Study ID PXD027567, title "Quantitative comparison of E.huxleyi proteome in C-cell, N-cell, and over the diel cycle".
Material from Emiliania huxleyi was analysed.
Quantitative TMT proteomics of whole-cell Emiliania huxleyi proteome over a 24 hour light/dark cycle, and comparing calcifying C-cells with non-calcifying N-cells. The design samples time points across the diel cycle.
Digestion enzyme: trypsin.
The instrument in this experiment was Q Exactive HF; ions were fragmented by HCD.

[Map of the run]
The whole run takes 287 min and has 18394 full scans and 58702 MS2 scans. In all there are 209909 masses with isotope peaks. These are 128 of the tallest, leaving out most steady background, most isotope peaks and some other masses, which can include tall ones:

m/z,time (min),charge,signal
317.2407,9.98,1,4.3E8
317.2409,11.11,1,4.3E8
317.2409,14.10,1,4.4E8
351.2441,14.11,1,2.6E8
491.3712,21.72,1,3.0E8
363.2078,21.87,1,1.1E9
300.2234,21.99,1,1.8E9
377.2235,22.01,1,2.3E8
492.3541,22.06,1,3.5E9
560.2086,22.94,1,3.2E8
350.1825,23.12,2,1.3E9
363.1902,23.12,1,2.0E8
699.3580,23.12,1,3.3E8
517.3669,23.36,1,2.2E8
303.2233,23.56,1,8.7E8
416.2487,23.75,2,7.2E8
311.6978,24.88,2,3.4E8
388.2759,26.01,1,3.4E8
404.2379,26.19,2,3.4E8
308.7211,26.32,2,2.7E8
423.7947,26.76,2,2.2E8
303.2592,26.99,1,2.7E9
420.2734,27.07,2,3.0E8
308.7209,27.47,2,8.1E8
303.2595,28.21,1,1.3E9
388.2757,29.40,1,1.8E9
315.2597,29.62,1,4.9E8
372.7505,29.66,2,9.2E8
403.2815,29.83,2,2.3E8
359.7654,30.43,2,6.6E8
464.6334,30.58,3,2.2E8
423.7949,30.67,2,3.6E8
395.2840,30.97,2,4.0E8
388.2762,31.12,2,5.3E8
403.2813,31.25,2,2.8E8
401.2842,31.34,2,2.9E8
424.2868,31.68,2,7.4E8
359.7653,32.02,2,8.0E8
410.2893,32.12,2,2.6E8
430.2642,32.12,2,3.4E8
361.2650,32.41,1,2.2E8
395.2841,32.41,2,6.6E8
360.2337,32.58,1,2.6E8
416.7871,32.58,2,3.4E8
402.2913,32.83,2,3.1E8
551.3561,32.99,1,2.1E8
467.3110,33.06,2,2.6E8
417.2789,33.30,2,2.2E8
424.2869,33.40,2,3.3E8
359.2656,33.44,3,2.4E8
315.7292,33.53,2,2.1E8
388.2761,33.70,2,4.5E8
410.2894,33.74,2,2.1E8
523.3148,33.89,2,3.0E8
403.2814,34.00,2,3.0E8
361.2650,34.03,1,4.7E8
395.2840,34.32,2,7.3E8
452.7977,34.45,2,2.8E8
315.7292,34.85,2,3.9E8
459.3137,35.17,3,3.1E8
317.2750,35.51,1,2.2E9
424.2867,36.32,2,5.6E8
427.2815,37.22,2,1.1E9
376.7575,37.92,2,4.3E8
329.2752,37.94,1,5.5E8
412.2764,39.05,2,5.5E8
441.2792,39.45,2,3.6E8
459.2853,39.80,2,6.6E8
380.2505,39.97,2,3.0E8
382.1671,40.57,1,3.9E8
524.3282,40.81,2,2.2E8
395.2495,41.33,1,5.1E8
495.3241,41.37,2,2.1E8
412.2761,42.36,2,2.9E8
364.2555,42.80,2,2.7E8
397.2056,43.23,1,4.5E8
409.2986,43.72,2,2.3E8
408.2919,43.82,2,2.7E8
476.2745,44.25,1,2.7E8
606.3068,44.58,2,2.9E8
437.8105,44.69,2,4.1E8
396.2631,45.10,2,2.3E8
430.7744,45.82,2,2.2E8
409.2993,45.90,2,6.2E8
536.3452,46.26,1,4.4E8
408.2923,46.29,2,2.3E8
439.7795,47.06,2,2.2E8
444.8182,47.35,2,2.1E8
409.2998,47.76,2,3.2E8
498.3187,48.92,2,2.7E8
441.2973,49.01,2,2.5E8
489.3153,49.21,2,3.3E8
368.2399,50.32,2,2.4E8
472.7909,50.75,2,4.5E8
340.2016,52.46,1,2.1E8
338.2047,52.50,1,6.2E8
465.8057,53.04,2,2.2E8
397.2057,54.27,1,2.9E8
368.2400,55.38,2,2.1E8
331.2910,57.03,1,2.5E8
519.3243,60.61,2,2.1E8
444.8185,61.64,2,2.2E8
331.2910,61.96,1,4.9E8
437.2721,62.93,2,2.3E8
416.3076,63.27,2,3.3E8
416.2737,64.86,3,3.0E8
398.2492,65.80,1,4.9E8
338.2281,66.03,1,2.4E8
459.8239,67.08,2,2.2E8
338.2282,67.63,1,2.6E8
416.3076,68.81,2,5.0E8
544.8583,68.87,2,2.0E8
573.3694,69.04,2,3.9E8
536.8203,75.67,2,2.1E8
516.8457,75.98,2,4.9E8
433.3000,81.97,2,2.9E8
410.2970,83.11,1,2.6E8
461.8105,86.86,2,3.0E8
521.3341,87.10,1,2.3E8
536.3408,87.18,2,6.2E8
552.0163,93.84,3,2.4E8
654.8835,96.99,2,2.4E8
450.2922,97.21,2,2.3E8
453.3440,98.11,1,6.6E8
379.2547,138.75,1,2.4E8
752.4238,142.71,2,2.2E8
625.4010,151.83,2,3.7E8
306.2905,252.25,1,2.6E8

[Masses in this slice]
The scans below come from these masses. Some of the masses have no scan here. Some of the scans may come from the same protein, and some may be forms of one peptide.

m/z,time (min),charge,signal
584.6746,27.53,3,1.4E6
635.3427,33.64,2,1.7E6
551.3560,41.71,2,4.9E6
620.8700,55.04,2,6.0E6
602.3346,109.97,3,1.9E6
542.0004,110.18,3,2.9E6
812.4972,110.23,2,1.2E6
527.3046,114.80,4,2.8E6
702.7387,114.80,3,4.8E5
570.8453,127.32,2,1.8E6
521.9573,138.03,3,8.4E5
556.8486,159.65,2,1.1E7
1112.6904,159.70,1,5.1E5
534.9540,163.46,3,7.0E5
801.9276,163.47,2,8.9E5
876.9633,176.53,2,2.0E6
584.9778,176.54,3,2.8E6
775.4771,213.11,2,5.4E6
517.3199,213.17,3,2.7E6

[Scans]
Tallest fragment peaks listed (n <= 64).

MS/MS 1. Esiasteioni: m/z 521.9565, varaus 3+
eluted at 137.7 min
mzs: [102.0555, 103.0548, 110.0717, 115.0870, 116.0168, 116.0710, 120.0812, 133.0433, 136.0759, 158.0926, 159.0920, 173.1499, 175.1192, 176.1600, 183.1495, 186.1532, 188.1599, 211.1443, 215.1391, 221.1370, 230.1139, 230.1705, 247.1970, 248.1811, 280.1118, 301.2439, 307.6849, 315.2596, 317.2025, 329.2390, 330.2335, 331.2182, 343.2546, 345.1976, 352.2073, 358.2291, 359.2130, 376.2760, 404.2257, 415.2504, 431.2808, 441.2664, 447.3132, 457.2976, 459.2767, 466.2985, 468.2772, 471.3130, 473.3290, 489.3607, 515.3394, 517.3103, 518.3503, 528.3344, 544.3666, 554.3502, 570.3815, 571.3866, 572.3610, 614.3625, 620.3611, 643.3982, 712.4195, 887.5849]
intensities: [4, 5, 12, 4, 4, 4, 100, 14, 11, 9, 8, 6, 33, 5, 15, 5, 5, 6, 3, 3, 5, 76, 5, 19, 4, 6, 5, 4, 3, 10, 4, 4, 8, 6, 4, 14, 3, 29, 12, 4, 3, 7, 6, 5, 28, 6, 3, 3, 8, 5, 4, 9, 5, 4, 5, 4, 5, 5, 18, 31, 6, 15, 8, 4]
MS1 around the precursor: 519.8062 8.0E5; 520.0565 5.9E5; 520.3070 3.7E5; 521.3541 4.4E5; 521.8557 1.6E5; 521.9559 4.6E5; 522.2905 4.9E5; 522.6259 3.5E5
Proposed sequence: (tmt)-QTLAC(cam)FPLTQR (0.99)
Source protein: Uncharacterized protein (EMIHUDRAFT_431018, R1BYC9)
Identified fragments: {"y(1)": 175.1192, "y(3)": 404.2257, "y(4)": 517.3103, "y(5)": 614.3625, "y(5)^2": 307.6849, "b(1)": 358.2291, "b(2)": 459.2767, "b(3)": 572.3610, "b(4)": 643.3982, "y(1)-NH3": 158.0926, "b(2)-H2O": 441.2664, "b(3)-H2O": 554.3502, "a(1)": 330.2335, "a(2)": 431.2808, "a(3)": 544.3666, "int(PL-CO)": 183.1495, "int(PL)": 211.1443, "int(TL)": 215.1391, "int(TQ)": 230.1139, "Imm-F": 120.0812, "Imm-C(cam)": 133.0433, "tag ion": 230.1705}

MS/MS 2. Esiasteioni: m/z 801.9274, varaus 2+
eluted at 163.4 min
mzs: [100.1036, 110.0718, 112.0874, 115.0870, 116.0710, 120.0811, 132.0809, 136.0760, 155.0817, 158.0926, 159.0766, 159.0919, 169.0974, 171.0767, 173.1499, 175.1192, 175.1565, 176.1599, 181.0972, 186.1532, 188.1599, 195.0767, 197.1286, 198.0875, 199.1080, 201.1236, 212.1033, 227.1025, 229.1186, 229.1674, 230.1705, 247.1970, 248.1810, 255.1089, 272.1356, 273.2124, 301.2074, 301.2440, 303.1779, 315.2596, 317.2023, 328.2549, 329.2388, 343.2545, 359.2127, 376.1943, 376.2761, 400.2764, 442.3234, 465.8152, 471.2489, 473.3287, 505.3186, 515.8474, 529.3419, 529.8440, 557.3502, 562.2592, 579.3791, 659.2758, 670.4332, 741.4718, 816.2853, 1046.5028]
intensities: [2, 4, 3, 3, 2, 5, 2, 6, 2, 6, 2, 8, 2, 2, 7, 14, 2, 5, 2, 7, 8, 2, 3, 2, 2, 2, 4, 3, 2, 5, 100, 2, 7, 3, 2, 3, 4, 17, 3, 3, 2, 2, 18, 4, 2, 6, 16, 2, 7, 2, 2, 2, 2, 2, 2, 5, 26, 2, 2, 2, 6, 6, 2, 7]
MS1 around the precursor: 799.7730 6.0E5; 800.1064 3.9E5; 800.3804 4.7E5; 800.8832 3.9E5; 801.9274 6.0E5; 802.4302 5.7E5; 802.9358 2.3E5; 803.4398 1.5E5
Proposed sequence: (tmt)-VLDLAWNGESNR (0.99)
Source protein: Uncharacterized protein (EMIHUDRAFT_431018, R1BYC9)
Identified fragments: {"y(1)": 175.1192, "y(3)": 376.1943, "y(5)": 562.2592, "y(9)": 1046.5028, "b(1)": 329.2388, "b(2)": 442.3234, "b(3)": 557.3502, "b(4)": 670.4332, "b(5)": 741.4718, "y(1)-NH3": 158.0926, "y(2)-NH3": 272.1356, "y(6)-NH3": 659.2758, "a(1)": 301.2440, "Imm-R-NH3": 112.0874, "Imm-W": 159.0919, "tag ion": 230.1705}

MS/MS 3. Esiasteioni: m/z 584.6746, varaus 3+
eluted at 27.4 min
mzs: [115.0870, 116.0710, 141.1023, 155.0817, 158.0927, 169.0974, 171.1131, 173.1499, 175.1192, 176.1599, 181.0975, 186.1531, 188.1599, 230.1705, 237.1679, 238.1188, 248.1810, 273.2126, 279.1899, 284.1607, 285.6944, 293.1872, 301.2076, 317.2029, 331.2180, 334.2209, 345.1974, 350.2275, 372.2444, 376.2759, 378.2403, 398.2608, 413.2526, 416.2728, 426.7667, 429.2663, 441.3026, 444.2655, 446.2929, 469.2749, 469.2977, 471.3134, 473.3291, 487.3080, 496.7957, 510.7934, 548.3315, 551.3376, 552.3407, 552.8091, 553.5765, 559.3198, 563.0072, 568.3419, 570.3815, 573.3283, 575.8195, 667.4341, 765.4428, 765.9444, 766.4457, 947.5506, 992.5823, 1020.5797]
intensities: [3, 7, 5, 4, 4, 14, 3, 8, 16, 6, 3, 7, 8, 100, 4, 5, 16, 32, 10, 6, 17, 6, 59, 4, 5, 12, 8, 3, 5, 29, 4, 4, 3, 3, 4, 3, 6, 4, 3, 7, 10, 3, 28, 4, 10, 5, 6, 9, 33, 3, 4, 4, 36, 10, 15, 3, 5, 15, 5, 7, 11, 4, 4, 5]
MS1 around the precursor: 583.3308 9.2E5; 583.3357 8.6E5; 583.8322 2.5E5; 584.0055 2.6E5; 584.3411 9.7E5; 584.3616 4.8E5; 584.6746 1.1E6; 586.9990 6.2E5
Proposed sequence: (tmt)-AAGRPTPGM(ox)PPPK(tmt) as its M+1 isotope (0.98)
Source protein: Small nuclear ribonucleoprotein Sm D3 (EMIHUDRAFT_438450, R1BE67)
Identified fragments: {"y(1)": 376.2759, "y(2)": 473.3291, "y(2)^2": 237.1679, "y(3)": 570.3815, "y(3)^2": 285.6944, "y(4)": 667.4341, "y(4)^2": 334.2209, "b(1)": 301.2076, "b(2)": 372.2444, "b(3)": 429.2663, "b(4)^2": 293.1872, "b(8)^2": 469.2749, "b(4)-NH3": 568.3419, "b(6)-NH3": 766.4457, "b(9)-CH4SO": 1020.5797, "a(1)": 273.2126, "p-CH4SO^3": 563.0072, "tag ion": 230.1705}

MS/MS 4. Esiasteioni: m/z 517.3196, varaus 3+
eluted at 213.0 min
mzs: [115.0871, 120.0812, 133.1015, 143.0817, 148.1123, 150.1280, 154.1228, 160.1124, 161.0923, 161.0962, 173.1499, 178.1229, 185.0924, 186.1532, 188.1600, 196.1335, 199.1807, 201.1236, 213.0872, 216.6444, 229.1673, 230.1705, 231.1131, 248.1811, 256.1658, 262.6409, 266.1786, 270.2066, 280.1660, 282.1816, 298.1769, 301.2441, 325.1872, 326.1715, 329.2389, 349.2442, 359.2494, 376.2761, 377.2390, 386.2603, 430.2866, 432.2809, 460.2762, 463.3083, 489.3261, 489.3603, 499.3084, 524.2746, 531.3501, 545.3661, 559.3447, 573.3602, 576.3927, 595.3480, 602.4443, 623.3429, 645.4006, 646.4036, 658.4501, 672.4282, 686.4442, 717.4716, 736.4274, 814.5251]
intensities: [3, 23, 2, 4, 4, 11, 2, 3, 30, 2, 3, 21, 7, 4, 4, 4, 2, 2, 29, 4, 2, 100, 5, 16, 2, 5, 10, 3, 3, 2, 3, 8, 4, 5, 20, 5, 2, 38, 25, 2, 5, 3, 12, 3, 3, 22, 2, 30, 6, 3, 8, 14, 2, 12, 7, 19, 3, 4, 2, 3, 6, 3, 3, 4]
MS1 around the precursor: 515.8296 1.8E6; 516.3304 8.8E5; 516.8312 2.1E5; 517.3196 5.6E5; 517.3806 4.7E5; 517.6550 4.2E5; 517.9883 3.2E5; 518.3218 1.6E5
Proposed sequence: (tmt)-FM(ox)VLPDILK(tmt) (0.99)
Source protein: Small nuclear ribonucleoprotein Sm D3 (EMIHUDRAFT_438450, R1BE67)
Identified fragments: {"y(1)": 376.2761, "y(2)": 489.3603, "y(3)": 602.4443, "y(4)": 717.4716, "y(5)": 814.5251, "b(1)": 377.2390, "b(2)": 524.2746, "b(3)": 623.3429, "b(4)": 736.4274, "y(1)-NH3": 359.2494, "b(2)-CH4SO": 460.2762, "b(3)-CH4SO": 559.3447, "b(4)-CH4SO": 672.4282, "a(1)": 349.2442, "a(3)": 595.3480, "int(LPD)": 326.1715, "Imm-F": 120.0812, "tag ion": 230.1705}

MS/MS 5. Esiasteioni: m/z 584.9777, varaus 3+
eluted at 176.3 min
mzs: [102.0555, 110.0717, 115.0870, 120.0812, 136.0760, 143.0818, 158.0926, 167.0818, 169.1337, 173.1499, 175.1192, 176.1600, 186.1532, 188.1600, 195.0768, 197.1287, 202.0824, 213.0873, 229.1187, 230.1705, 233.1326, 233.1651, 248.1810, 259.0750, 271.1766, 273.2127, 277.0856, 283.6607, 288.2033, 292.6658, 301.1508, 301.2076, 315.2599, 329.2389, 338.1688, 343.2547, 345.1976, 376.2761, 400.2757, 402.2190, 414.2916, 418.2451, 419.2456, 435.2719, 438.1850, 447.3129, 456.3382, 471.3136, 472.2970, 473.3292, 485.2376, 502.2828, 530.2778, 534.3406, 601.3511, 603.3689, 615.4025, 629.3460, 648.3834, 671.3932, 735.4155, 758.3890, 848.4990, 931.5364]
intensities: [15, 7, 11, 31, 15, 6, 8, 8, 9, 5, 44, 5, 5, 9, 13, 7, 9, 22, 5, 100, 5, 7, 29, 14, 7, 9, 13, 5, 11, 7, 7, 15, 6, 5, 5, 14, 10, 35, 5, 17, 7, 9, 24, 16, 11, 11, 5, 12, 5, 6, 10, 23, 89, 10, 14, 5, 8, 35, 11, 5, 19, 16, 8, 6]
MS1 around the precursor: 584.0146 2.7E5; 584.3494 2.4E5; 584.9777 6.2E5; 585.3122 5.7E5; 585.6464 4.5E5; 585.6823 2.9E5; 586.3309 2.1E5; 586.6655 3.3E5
Proposed sequence: (tmt)-DGQVEM(ox)LSNVFLR (0.99)
Source protein: Small nuclear ribonucleoprotein Sm D3 (EMIHUDRAFT_438450, R1BE67)
Identified fragments: {"y(1)": 175.1192, "y(2)": 288.2033, "y(3)": 435.2719, "y(4)": 534.3406, "y(5)": 648.3834, "y(6)": 735.4155, "y(7)": 848.4990, "b(1)": 345.1976, "b(2)": 402.2190, "b(3)": 530.2778, "b(4)": 629.3460, "b(5)": 758.3890, "y(1)-NH3": 158.0926, "y(2)-NH3": 271.1766, "y(3)-NH3": 418.2451, "y(8)-CH4SO": 931.5364, "a(3)": 502.2828, "a(4)": 601.3511, "int(SNV)": 301.1508, "Imm-E": 102.0555, "Imm-F": 120.0812, "tag ion": 230.1705}

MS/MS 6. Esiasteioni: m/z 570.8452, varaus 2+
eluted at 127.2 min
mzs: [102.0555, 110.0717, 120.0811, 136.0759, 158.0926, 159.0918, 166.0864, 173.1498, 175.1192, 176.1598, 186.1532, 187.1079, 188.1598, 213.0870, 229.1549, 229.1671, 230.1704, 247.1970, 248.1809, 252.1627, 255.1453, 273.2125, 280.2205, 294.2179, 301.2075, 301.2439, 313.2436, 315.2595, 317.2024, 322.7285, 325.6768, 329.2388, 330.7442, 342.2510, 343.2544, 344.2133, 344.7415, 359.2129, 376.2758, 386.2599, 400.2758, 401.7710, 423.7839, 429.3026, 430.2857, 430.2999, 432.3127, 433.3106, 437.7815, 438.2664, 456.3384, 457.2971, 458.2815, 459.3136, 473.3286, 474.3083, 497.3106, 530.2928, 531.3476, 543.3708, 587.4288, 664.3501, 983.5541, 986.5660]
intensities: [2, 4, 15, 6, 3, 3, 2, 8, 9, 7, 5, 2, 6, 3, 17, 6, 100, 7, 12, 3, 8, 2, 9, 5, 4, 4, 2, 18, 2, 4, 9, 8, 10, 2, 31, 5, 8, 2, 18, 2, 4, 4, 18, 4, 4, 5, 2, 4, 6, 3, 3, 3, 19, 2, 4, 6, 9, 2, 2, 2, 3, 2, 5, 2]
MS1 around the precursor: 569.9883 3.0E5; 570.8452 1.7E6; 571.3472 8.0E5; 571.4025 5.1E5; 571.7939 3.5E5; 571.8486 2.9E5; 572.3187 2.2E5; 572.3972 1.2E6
Proposed sequence: unassigned

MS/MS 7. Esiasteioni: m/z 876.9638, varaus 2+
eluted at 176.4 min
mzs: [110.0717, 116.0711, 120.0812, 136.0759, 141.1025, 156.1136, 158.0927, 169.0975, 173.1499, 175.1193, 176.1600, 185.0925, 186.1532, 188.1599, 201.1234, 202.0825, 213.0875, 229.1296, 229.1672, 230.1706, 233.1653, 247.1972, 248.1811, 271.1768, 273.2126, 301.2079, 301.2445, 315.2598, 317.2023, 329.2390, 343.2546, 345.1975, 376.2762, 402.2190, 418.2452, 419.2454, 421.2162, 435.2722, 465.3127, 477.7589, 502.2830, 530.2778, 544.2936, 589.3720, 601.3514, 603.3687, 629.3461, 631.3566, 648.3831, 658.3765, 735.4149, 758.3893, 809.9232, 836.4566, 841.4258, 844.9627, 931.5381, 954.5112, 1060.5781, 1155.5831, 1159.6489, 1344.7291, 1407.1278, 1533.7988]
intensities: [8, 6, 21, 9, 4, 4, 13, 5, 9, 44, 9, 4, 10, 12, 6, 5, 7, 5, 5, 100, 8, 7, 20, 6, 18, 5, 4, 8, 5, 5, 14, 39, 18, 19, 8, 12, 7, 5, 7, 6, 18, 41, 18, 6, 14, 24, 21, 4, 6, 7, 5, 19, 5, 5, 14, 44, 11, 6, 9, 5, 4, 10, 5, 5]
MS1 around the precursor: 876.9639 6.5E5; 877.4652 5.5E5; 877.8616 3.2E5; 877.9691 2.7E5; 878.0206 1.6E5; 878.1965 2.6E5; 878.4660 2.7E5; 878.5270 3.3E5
The same neutral mass as scan 5, in a different charge state and at about the same time. The peaks in common include that scan's b(2), b(3), b(4), b(5), y(1), y(3), y(5) and y(6).
Proposed sequence: (tmt)-DGQVEM(ox)LSNVFLR (0.99)
Source protein: Small nuclear ribonucleoprotein Sm D3 (EMIHUDRAFT_438450, R1BE67)
Identified fragments: {"y(1)": 175.1193, "y(3)": 435.2722, "y(5)": 648.3831, "y(6)": 735.4149, "b(1)": 345.1975, "b(2)": 402.2190, "b(3)": 530.2778, "b(4)": 629.3461, "b(5)": 758.3893, "y(1)-NH3": 158.0927, "y(2)-NH3": 271.1768, "y(3)-NH3": 418.2452, "y(5)-NH3": 631.3566, "y(8)-CH4SO": 931.5381, "y(9)-CH4SO": 1060.5781, "y(10)-CH4SO": 1159.6489, "y(12)-CH4SO": 1344.7291, "b(6)-CH4SO": 841.4258, "b(7)-CH4SO": 954.5112, "b(9)-CH4SO": 1155.5831, "a(1)": 317.2023, "a(3)": 502.2830, "a(4)": 601.3514, "p-CH4SO^2": 844.9627, "Imm-F": 120.0812, "tag ion": 230.1706}

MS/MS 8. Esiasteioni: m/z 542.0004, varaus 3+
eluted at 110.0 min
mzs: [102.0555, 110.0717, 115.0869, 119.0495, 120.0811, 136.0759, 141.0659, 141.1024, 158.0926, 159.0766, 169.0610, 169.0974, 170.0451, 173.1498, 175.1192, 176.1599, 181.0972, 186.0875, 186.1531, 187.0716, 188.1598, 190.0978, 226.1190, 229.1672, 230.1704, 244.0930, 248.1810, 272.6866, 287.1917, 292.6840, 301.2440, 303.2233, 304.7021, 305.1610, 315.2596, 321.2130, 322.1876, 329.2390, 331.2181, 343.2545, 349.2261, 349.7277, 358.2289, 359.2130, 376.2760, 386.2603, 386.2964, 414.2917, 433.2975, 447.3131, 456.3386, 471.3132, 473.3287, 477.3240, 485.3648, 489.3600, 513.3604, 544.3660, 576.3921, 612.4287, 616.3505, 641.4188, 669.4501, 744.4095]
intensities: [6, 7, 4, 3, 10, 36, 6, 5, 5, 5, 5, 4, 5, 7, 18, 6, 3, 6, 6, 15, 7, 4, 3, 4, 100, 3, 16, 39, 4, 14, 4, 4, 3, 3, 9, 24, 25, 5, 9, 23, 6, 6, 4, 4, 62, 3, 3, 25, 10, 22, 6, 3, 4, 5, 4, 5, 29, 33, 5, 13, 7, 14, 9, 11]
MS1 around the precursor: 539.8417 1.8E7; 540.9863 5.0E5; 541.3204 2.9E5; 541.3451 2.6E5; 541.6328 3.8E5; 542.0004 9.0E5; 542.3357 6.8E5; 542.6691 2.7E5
Proposed sequence: (tmt)-LAVVGEGQPPAK(tmt) (0.99)
Source protein: Uncharacterized protein (EMIHUDRAFT_431018, R1BYC9)
Identified fragments: {"y(1)": 376.2760, "y(2)": 447.3131, "y(3)": 544.3660, "y(3)^2": 272.6866, "y(4)": 641.4188, "y(4)^2": 321.2130, "b(1)": 343.2545, "b(2)": 414.2917, "b(3)": 513.3604, "b(4)": 612.4287, "b(5)": 669.4501, "a(1)": 315.2596, "a(2)": 386.2964, "a(3)": 485.3648, "int(PA-CO)": 141.1024, "int(GQ-CO)": 158.0926, "int(GE-CO)": 159.0766, "int(GE-H2O)": 169.0610, "int(PA)": 169.0974, "int(GQ)": 186.0875, "int(GE)": 187.0716, "int(QP)": 226.1190, "int(GEG)": 244.0930, "Imm-E": 102.0555, "tag ion": 230.1704}

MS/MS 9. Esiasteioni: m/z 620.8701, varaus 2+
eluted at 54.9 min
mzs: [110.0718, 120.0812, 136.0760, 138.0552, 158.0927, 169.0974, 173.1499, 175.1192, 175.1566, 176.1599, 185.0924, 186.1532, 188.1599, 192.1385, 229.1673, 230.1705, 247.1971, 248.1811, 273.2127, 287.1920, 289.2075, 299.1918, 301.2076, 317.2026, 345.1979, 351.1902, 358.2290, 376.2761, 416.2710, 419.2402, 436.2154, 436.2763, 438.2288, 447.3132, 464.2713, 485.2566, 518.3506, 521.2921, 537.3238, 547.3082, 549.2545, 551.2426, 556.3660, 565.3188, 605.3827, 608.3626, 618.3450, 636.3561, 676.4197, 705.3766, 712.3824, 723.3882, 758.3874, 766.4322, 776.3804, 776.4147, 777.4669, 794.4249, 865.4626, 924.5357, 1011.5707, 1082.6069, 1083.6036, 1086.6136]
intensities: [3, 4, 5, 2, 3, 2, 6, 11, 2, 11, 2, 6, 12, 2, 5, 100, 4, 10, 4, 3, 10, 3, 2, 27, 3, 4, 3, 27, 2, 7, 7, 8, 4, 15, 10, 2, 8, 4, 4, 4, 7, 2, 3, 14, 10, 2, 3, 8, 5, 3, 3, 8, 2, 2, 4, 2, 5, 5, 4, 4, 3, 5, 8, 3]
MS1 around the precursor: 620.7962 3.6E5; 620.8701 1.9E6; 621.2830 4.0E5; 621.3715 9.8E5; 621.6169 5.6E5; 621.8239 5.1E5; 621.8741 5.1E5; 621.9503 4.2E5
Proposed sequence: (tmt)-TYAASAAK(tmt) (0.25) or (tmt)-TYASAAAK(tmt) (0.15) or something else (0.60)
These differ by one swap of neighbours.
Identified fragments for the leading candidate: {"y(1)": 376.2761, "y(2)": 447.3132, "y(3)": 518.3506, "y(4)": 605.3827, "y(5)": 676.4197, "b(3)": 565.3188, "b(4)": 636.3561, "b(5)": 723.3882, "b(6)": 794.4249, "b(7)": 865.4626, "b(3)-H2O": 547.3082, "b(4)-H2O": 618.3450, "b(5)-H2O": 705.3766, "b(6)-H2O": 776.4147, "a(3)": 537.3238, "a(4)": 608.3626, "a(6)": 766.4322, "Imm-Y": 136.0760, "tag ion": 230.1705}

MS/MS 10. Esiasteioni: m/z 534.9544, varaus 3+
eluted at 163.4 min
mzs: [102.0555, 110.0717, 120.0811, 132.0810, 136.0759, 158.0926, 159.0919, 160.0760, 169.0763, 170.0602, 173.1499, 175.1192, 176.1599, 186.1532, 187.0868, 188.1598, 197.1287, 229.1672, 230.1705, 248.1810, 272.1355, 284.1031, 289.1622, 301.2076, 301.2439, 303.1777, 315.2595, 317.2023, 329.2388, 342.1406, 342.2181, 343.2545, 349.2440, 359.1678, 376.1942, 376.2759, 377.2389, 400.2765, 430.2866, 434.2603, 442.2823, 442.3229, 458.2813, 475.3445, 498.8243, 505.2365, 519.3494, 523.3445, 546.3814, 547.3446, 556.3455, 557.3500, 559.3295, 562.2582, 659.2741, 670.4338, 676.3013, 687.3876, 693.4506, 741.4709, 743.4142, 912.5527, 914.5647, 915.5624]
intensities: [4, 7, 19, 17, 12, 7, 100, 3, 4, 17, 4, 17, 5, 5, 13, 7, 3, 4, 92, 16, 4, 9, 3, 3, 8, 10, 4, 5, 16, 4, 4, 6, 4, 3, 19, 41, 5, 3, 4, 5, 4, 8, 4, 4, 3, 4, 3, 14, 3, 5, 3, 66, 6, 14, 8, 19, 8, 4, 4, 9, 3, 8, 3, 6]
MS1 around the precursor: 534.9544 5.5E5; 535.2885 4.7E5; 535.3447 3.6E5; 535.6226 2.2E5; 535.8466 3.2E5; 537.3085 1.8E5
Same neutral mass as scan 2, at another charge and at about the same time. Recurring here: scan 2's b(1), b(2), b(3), b(4), b(5), y(1), y(3) and y(5).
Proposed sequence: (tmt)-VLDLAWNGESNR (0.99)
Source protein: Uncharacterized protein (EMIHUDRAFT_431018, R1BYC9)
Identified fragments: {"y(1)": 175.1192, "y(2)": 289.1622, "y(3)": 376.1942, "y(4)": 505.2365, "y(5)": 562.2582, "y(6)": 676.3013, "b(1)": 329.2388, "b(2)": 442.3229, "b(3)": 557.3500, "b(4)": 670.4338, "b(5)": 741.4709, "y(1)-NH3": 158.0926, "y(2)-NH3": 272.1355, "y(3)-NH3": 359.1678, "y(6)-NH3": 659.2741, "a(1)": 301.2439, "Imm-E": 102.0555, "Imm-W": 159.0919, "tag ion": 230.1705}

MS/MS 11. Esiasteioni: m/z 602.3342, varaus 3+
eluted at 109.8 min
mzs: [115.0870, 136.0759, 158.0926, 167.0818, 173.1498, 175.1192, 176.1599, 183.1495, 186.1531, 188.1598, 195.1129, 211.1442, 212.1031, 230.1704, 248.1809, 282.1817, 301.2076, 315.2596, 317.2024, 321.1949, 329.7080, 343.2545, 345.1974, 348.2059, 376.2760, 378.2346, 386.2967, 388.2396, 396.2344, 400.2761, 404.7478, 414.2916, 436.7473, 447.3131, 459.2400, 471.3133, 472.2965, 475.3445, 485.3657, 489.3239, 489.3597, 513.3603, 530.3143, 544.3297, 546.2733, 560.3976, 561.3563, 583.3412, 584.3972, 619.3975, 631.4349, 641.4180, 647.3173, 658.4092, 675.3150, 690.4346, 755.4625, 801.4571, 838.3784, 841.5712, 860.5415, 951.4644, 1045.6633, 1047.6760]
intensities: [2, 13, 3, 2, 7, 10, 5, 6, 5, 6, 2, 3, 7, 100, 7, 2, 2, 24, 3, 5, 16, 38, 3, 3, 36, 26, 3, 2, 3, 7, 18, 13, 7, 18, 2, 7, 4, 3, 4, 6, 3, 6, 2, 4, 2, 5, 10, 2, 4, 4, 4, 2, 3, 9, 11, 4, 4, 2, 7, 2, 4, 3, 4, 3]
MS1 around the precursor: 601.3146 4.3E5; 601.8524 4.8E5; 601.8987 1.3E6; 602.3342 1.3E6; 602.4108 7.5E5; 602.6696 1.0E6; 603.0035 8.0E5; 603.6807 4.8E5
Proposed sequence: (tmt)-DGGSEYLVPPNAK(tmt) (0.99)
Source protein: peptidylprolyl isomerase (EMIHUDRAFT_48961, R1EII1)
Identified fragments: {"y(1)": 376.2760, "y(2)": 447.3131, "y(3)": 561.3563, "y(4)": 658.4092, "y(4)^2": 329.7080, "y(5)": 755.4625, "y(5)^2": 378.2346, "b(1)": 345.1974, "b(3)": 459.2400, "b(4)": 546.2733, "b(5)": 675.3150, "b(6)": 838.3784, "b(7)": 951.4644, "y(3)-NH3": 544.3297, "y(4)-NH3^2": 321.1949, "a(1)": 317.2024, "a(5)": 647.3173, "Imm-Y": 136.0759, "tag ion": 230.1704}

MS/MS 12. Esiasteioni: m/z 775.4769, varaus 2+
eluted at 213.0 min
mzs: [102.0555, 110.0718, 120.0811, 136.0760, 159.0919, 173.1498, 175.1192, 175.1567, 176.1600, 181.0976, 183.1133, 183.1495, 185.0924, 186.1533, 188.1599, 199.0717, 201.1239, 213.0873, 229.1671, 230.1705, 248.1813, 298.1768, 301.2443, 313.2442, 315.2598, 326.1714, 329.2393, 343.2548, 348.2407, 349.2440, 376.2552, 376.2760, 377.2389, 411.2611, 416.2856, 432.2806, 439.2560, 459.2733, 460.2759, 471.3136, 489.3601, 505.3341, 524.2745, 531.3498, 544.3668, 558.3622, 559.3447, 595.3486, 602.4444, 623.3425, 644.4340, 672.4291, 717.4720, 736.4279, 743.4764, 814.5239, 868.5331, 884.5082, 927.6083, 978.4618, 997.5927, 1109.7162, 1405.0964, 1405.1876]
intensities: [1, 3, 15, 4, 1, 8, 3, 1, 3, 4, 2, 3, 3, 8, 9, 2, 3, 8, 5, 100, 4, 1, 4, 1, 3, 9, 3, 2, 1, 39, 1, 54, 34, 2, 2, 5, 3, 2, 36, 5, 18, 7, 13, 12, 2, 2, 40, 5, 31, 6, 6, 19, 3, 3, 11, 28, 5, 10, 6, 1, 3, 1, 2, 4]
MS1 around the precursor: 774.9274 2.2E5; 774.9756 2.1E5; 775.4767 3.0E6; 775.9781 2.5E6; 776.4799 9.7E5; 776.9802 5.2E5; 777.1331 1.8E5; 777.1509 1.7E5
Same neutral mass as scan 4, at another charge and at about the same time. Shared peaks include scan 4's b(2), b(3), b(4), y(1), y(2), y(3), y(4) and y(5).
Proposed sequence: (tmt)-FM(ox)VLPDILK(tmt) (0.99)
Source protein: Small nuclear ribonucleoprotein Sm D3 (EMIHUDRAFT_438450, R1BE67)
Identified fragments: {"y(1)": 376.2760, "y(2)": 489.3601, "y(3)": 602.4444, "y(4)": 717.4720, "y(5)": 814.5239, "y(6)": 927.6083, "b(1)": 377.2389, "b(2)": 524.2745, "b(3)": 623.3425, "b(4)": 736.4279, "y(7)-NH3^2": 505.3341, "y(8)-CH4SO": 1109.7162, "b(2)-CH4SO": 460.2759, "b(3)-CH4SO": 559.3447, "b(4)-CH4SO": 672.4291, "b(6)-CH4SO": 884.5082, "b(7)-CH4SO": 997.5927, "a(1)": 349.2440, "a(3)": 595.3486, "p-CH4SO^2": 743.4764, "int(PD-CO)": 185.0924, "int(PD)": 213.0873, "int(LPD)": 326.1714, "int(LPDI)": 439.2560, "Imm-F": 120.0811, "tag ion": 230.1705}

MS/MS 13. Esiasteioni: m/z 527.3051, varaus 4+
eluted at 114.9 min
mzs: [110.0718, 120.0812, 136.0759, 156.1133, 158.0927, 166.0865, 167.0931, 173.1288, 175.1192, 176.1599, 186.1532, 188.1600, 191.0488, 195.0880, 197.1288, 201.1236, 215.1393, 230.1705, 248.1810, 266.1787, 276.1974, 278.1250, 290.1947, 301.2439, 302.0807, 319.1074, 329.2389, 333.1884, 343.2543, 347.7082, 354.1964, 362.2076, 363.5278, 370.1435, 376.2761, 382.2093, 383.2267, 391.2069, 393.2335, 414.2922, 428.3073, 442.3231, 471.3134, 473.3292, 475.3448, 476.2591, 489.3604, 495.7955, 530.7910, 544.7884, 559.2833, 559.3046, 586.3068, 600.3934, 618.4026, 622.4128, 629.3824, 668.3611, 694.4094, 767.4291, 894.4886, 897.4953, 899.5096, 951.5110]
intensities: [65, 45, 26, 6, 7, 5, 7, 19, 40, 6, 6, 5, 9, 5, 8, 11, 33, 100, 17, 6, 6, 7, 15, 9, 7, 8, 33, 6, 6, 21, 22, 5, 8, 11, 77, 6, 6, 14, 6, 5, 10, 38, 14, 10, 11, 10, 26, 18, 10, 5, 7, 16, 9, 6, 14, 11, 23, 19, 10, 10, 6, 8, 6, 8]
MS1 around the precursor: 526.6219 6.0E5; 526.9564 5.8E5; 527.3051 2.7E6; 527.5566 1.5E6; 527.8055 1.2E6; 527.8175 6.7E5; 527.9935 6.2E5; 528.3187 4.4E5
Proposed sequence: (tmt)-VLHDAEGHTVTVELK(tmt) (0.99)
Source protein: Small nuclear ribonucleoprotein Sm D3 (EMIHUDRAFT_438450, R1BE67)
Identified fragments: {"y(1)": 376.2761, "y(2)": 489.3604, "y(3)": 618.4026, "b(1)": 329.2389, "b(2)": 442.3231, "b(3)^2": 290.1947, "b(4)": 694.4094, "b(4)^2": 347.7082, "b(5)^2": 383.2267, "b(6)": 894.4886, "b(7)": 951.5110, "b(7)^2": 476.2591, "b(8)^2": 544.7884, "b(8)^3": 363.5278, "y(3)-H2O": 600.3934, "b(9)-H2O^2": 586.3068, "a(1)": 301.2439, "Imm-H": 110.0718, "tag ion": 230.1705}

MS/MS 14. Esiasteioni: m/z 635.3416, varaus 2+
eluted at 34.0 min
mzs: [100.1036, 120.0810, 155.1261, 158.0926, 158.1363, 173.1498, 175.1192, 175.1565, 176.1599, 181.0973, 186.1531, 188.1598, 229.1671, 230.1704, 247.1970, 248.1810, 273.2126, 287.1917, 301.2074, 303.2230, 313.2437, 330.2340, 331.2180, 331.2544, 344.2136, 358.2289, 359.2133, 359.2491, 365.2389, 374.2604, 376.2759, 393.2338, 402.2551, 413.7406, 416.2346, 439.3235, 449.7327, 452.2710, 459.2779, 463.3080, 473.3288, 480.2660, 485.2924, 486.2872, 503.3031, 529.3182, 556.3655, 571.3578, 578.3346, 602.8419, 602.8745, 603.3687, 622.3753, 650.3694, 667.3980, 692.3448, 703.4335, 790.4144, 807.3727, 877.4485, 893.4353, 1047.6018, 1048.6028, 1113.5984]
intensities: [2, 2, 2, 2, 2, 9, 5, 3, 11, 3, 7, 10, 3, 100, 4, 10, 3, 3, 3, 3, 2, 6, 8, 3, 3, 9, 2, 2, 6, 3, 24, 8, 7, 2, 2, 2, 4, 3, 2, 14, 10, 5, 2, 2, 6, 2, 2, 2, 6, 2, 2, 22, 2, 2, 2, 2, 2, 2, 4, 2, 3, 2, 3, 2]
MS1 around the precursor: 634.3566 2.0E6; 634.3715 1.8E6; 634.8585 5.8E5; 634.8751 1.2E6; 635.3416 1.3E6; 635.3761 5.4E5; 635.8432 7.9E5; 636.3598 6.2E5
Proposed sequence: (tmt)-YSPDDSK(tmt) (0.95)
Source protein: Uncharacterized protein (EMIHUDRAFT_431018, R1BYC9)
Identified fragments: {"y(1)": 376.2759, "y(2)": 463.3080, "y(3)": 578.3346, "y(5)": 790.4144, "y(6)": 877.4485, "b(1)": 393.2338, "b(2)": 480.2660, "b(4)": 692.3448, "b(5)": 807.3727, "y(1)-NH3": 359.2491, "a(1)": 365.2389, "a(2)": 452.2710, "tag ion": 230.1704}

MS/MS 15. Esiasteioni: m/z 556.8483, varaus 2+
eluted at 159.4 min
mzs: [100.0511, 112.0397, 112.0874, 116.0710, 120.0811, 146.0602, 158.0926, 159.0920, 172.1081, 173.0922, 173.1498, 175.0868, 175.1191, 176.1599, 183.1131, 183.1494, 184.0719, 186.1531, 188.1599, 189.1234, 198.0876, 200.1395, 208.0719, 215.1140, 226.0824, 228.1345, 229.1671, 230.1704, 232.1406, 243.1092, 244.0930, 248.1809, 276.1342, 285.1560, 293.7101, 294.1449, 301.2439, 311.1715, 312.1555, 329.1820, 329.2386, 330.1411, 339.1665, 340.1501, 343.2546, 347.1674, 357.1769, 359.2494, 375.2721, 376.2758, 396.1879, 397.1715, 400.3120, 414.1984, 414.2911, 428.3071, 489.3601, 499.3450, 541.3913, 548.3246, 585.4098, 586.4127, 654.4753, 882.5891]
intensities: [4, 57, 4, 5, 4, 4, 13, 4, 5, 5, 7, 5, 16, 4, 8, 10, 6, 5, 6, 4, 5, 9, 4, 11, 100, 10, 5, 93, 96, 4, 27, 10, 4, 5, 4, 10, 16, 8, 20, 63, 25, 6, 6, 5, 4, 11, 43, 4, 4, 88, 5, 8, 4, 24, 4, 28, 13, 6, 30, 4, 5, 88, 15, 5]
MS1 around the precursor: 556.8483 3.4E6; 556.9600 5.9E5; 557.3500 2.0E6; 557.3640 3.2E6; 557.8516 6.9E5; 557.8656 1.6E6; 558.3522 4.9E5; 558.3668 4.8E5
Proposed sequence: (ac)-SNIGIPIK(tmt) (0.99)
Source protein: Small nuclear ribonucleoprotein Sm D3 (EMIHUDRAFT_438450, R1BE67)
Identified fragments: {"y(1)": 376.2758, "y(2)": 489.3601, "y(3)": 586.4127, "b(2)": 244.0930, "b(3)": 357.1769, "b(4)": 414.1984, "y(1)-NH3": 359.2494, "b(2)-H2O": 226.0824, "b(3)-H2O": 339.1665, "b(3)-NH3": 340.1501, "b(4)-H2O": 396.1879, "b(4)-NH3": 397.1715, "a(3)": 329.1820, "int(NI-CO)": 200.1395, "int(NI)": 228.1345, "int(NIG)": 285.1560, "tag ion": 230.1704}

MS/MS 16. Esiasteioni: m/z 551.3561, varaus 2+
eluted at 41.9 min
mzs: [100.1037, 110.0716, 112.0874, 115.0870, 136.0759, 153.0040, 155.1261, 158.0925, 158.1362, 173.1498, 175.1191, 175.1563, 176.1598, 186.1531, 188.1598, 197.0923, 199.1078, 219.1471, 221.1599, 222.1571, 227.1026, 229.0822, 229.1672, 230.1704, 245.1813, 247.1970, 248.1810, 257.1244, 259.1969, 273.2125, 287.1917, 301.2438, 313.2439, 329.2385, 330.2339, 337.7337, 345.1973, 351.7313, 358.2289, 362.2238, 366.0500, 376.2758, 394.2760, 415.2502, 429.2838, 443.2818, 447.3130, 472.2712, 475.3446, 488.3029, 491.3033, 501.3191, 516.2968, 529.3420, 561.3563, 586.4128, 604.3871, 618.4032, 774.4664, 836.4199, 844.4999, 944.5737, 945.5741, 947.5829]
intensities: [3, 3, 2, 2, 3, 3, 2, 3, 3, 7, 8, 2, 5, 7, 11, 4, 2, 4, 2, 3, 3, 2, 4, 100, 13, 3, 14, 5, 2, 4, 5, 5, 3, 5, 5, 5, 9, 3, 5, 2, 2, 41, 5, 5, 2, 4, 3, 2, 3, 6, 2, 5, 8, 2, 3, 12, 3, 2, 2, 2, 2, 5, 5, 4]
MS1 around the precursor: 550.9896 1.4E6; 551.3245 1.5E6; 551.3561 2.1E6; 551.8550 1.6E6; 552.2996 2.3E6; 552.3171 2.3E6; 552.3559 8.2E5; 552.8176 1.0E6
Proposed sequence: (tmt)-GAGTPLK(tmt) (0.90)
Source protein: Uncharacterized protein (EMIHUDRAFT_431018, R1BYC9)
Identified fragments: {"y(1)": 376.2758, "y(3)": 586.4128, "b(1)": 287.1917, "b(2)": 358.2289, "b(3)": 415.2502, "b(4)": 516.2968, "a(1)": 259.1969, "a(2)": 330.2339, "a(4)": 488.3029, "tag ion": 230.1704}

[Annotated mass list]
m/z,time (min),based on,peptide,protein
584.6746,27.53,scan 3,(tmt)-AAGRPTPGM(ox)PPPK(tmt) as its M+1 isotope,Small nuclear ribonucleoprotein Sm D3 (R1BE67)
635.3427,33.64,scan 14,(tmt)-YSPDDSK(tmt),Uncharacterized protein (R1BYC9)
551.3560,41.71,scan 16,(tmt)-GAGTPLK(tmt),Uncharacterized protein (R1BYC9)
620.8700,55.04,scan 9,(tmt)-TYAASAAK(tmt) (only a guess),-
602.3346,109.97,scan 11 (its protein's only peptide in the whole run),(tmt)-DGGSEYLVPPNAK(tmt),peptidylprolyl isomerase (R1EII1) (rests on one peptide)
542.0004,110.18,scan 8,(tmt)-LAVVGEGQPPAK(tmt),Uncharacterized protein (R1BYC9)
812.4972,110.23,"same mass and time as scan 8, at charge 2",(tmt)-LAVVGEGQPPAK(tmt),Uncharacterized protein (R1BYC9)
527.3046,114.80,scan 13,(tmt)-VLHDAEGHTVTVELK(tmt),Small nuclear ribonucleoprotein Sm D3 (R1BE67)
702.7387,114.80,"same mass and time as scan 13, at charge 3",(tmt)-VLHDAEGHTVTVELK(tmt),Small nuclear ribonucleoprotein Sm D3 (R1BE67)
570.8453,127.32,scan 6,not assigned,-
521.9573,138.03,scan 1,(tmt)-QTLAC(cam)FPLTQR,Uncharacterized protein (R1BYC9)
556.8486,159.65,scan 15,(ac)-SNIGIPIK(tmt),Small nuclear ribonucleoprotein Sm D3 (R1BE67)
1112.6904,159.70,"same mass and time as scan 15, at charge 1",(ac)-SNIGIPIK(tmt),Small nuclear ribonucleoprotein Sm D3 (R1BE67)
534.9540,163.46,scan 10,(tmt)-VLDLAWNGESNR,Uncharacterized protein (R1BYC9)
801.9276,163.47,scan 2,(tmt)-VLDLAWNGESNR,Uncharacterized protein (R1BYC9)
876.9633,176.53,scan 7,(tmt)-DGQVEM(ox)LSNVFLR,Small nuclear ribonucleoprotein Sm D3 (R1BE67)
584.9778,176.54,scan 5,(tmt)-DGQVEM(ox)LSNVFLR,Small nuclear ribonucleoprotein Sm D3 (R1BE67)
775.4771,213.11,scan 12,(tmt)-FM(ox)VLPDILK(tmt),Small nuclear ribonucleoprotein Sm D3 (R1BE67)
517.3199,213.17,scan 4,(tmt)-FM(ox)VLPDILK(tmt),Small nuclear ribonucleoprotein Sm D3 (R1BE67)

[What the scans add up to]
- Scans 1, 2, 8, 10, 14 and 16: 5 peptides of Uncharacterized protein (EMIHUDRAFT_431018, R1BYC9). These scans cover residues 5-22, 109-132 and 221-227 of its 402 residues.
- Scans 3, 4, 5, 7, 12, 13 and 15: 5 peptides of Small nuclear ribonucleoprotein Sm D3 (EMIHUDRAFT_438450, R1BE67). These scans cover residues 2-24, 53-65, 71-79 and 108-120 of its 129 residues.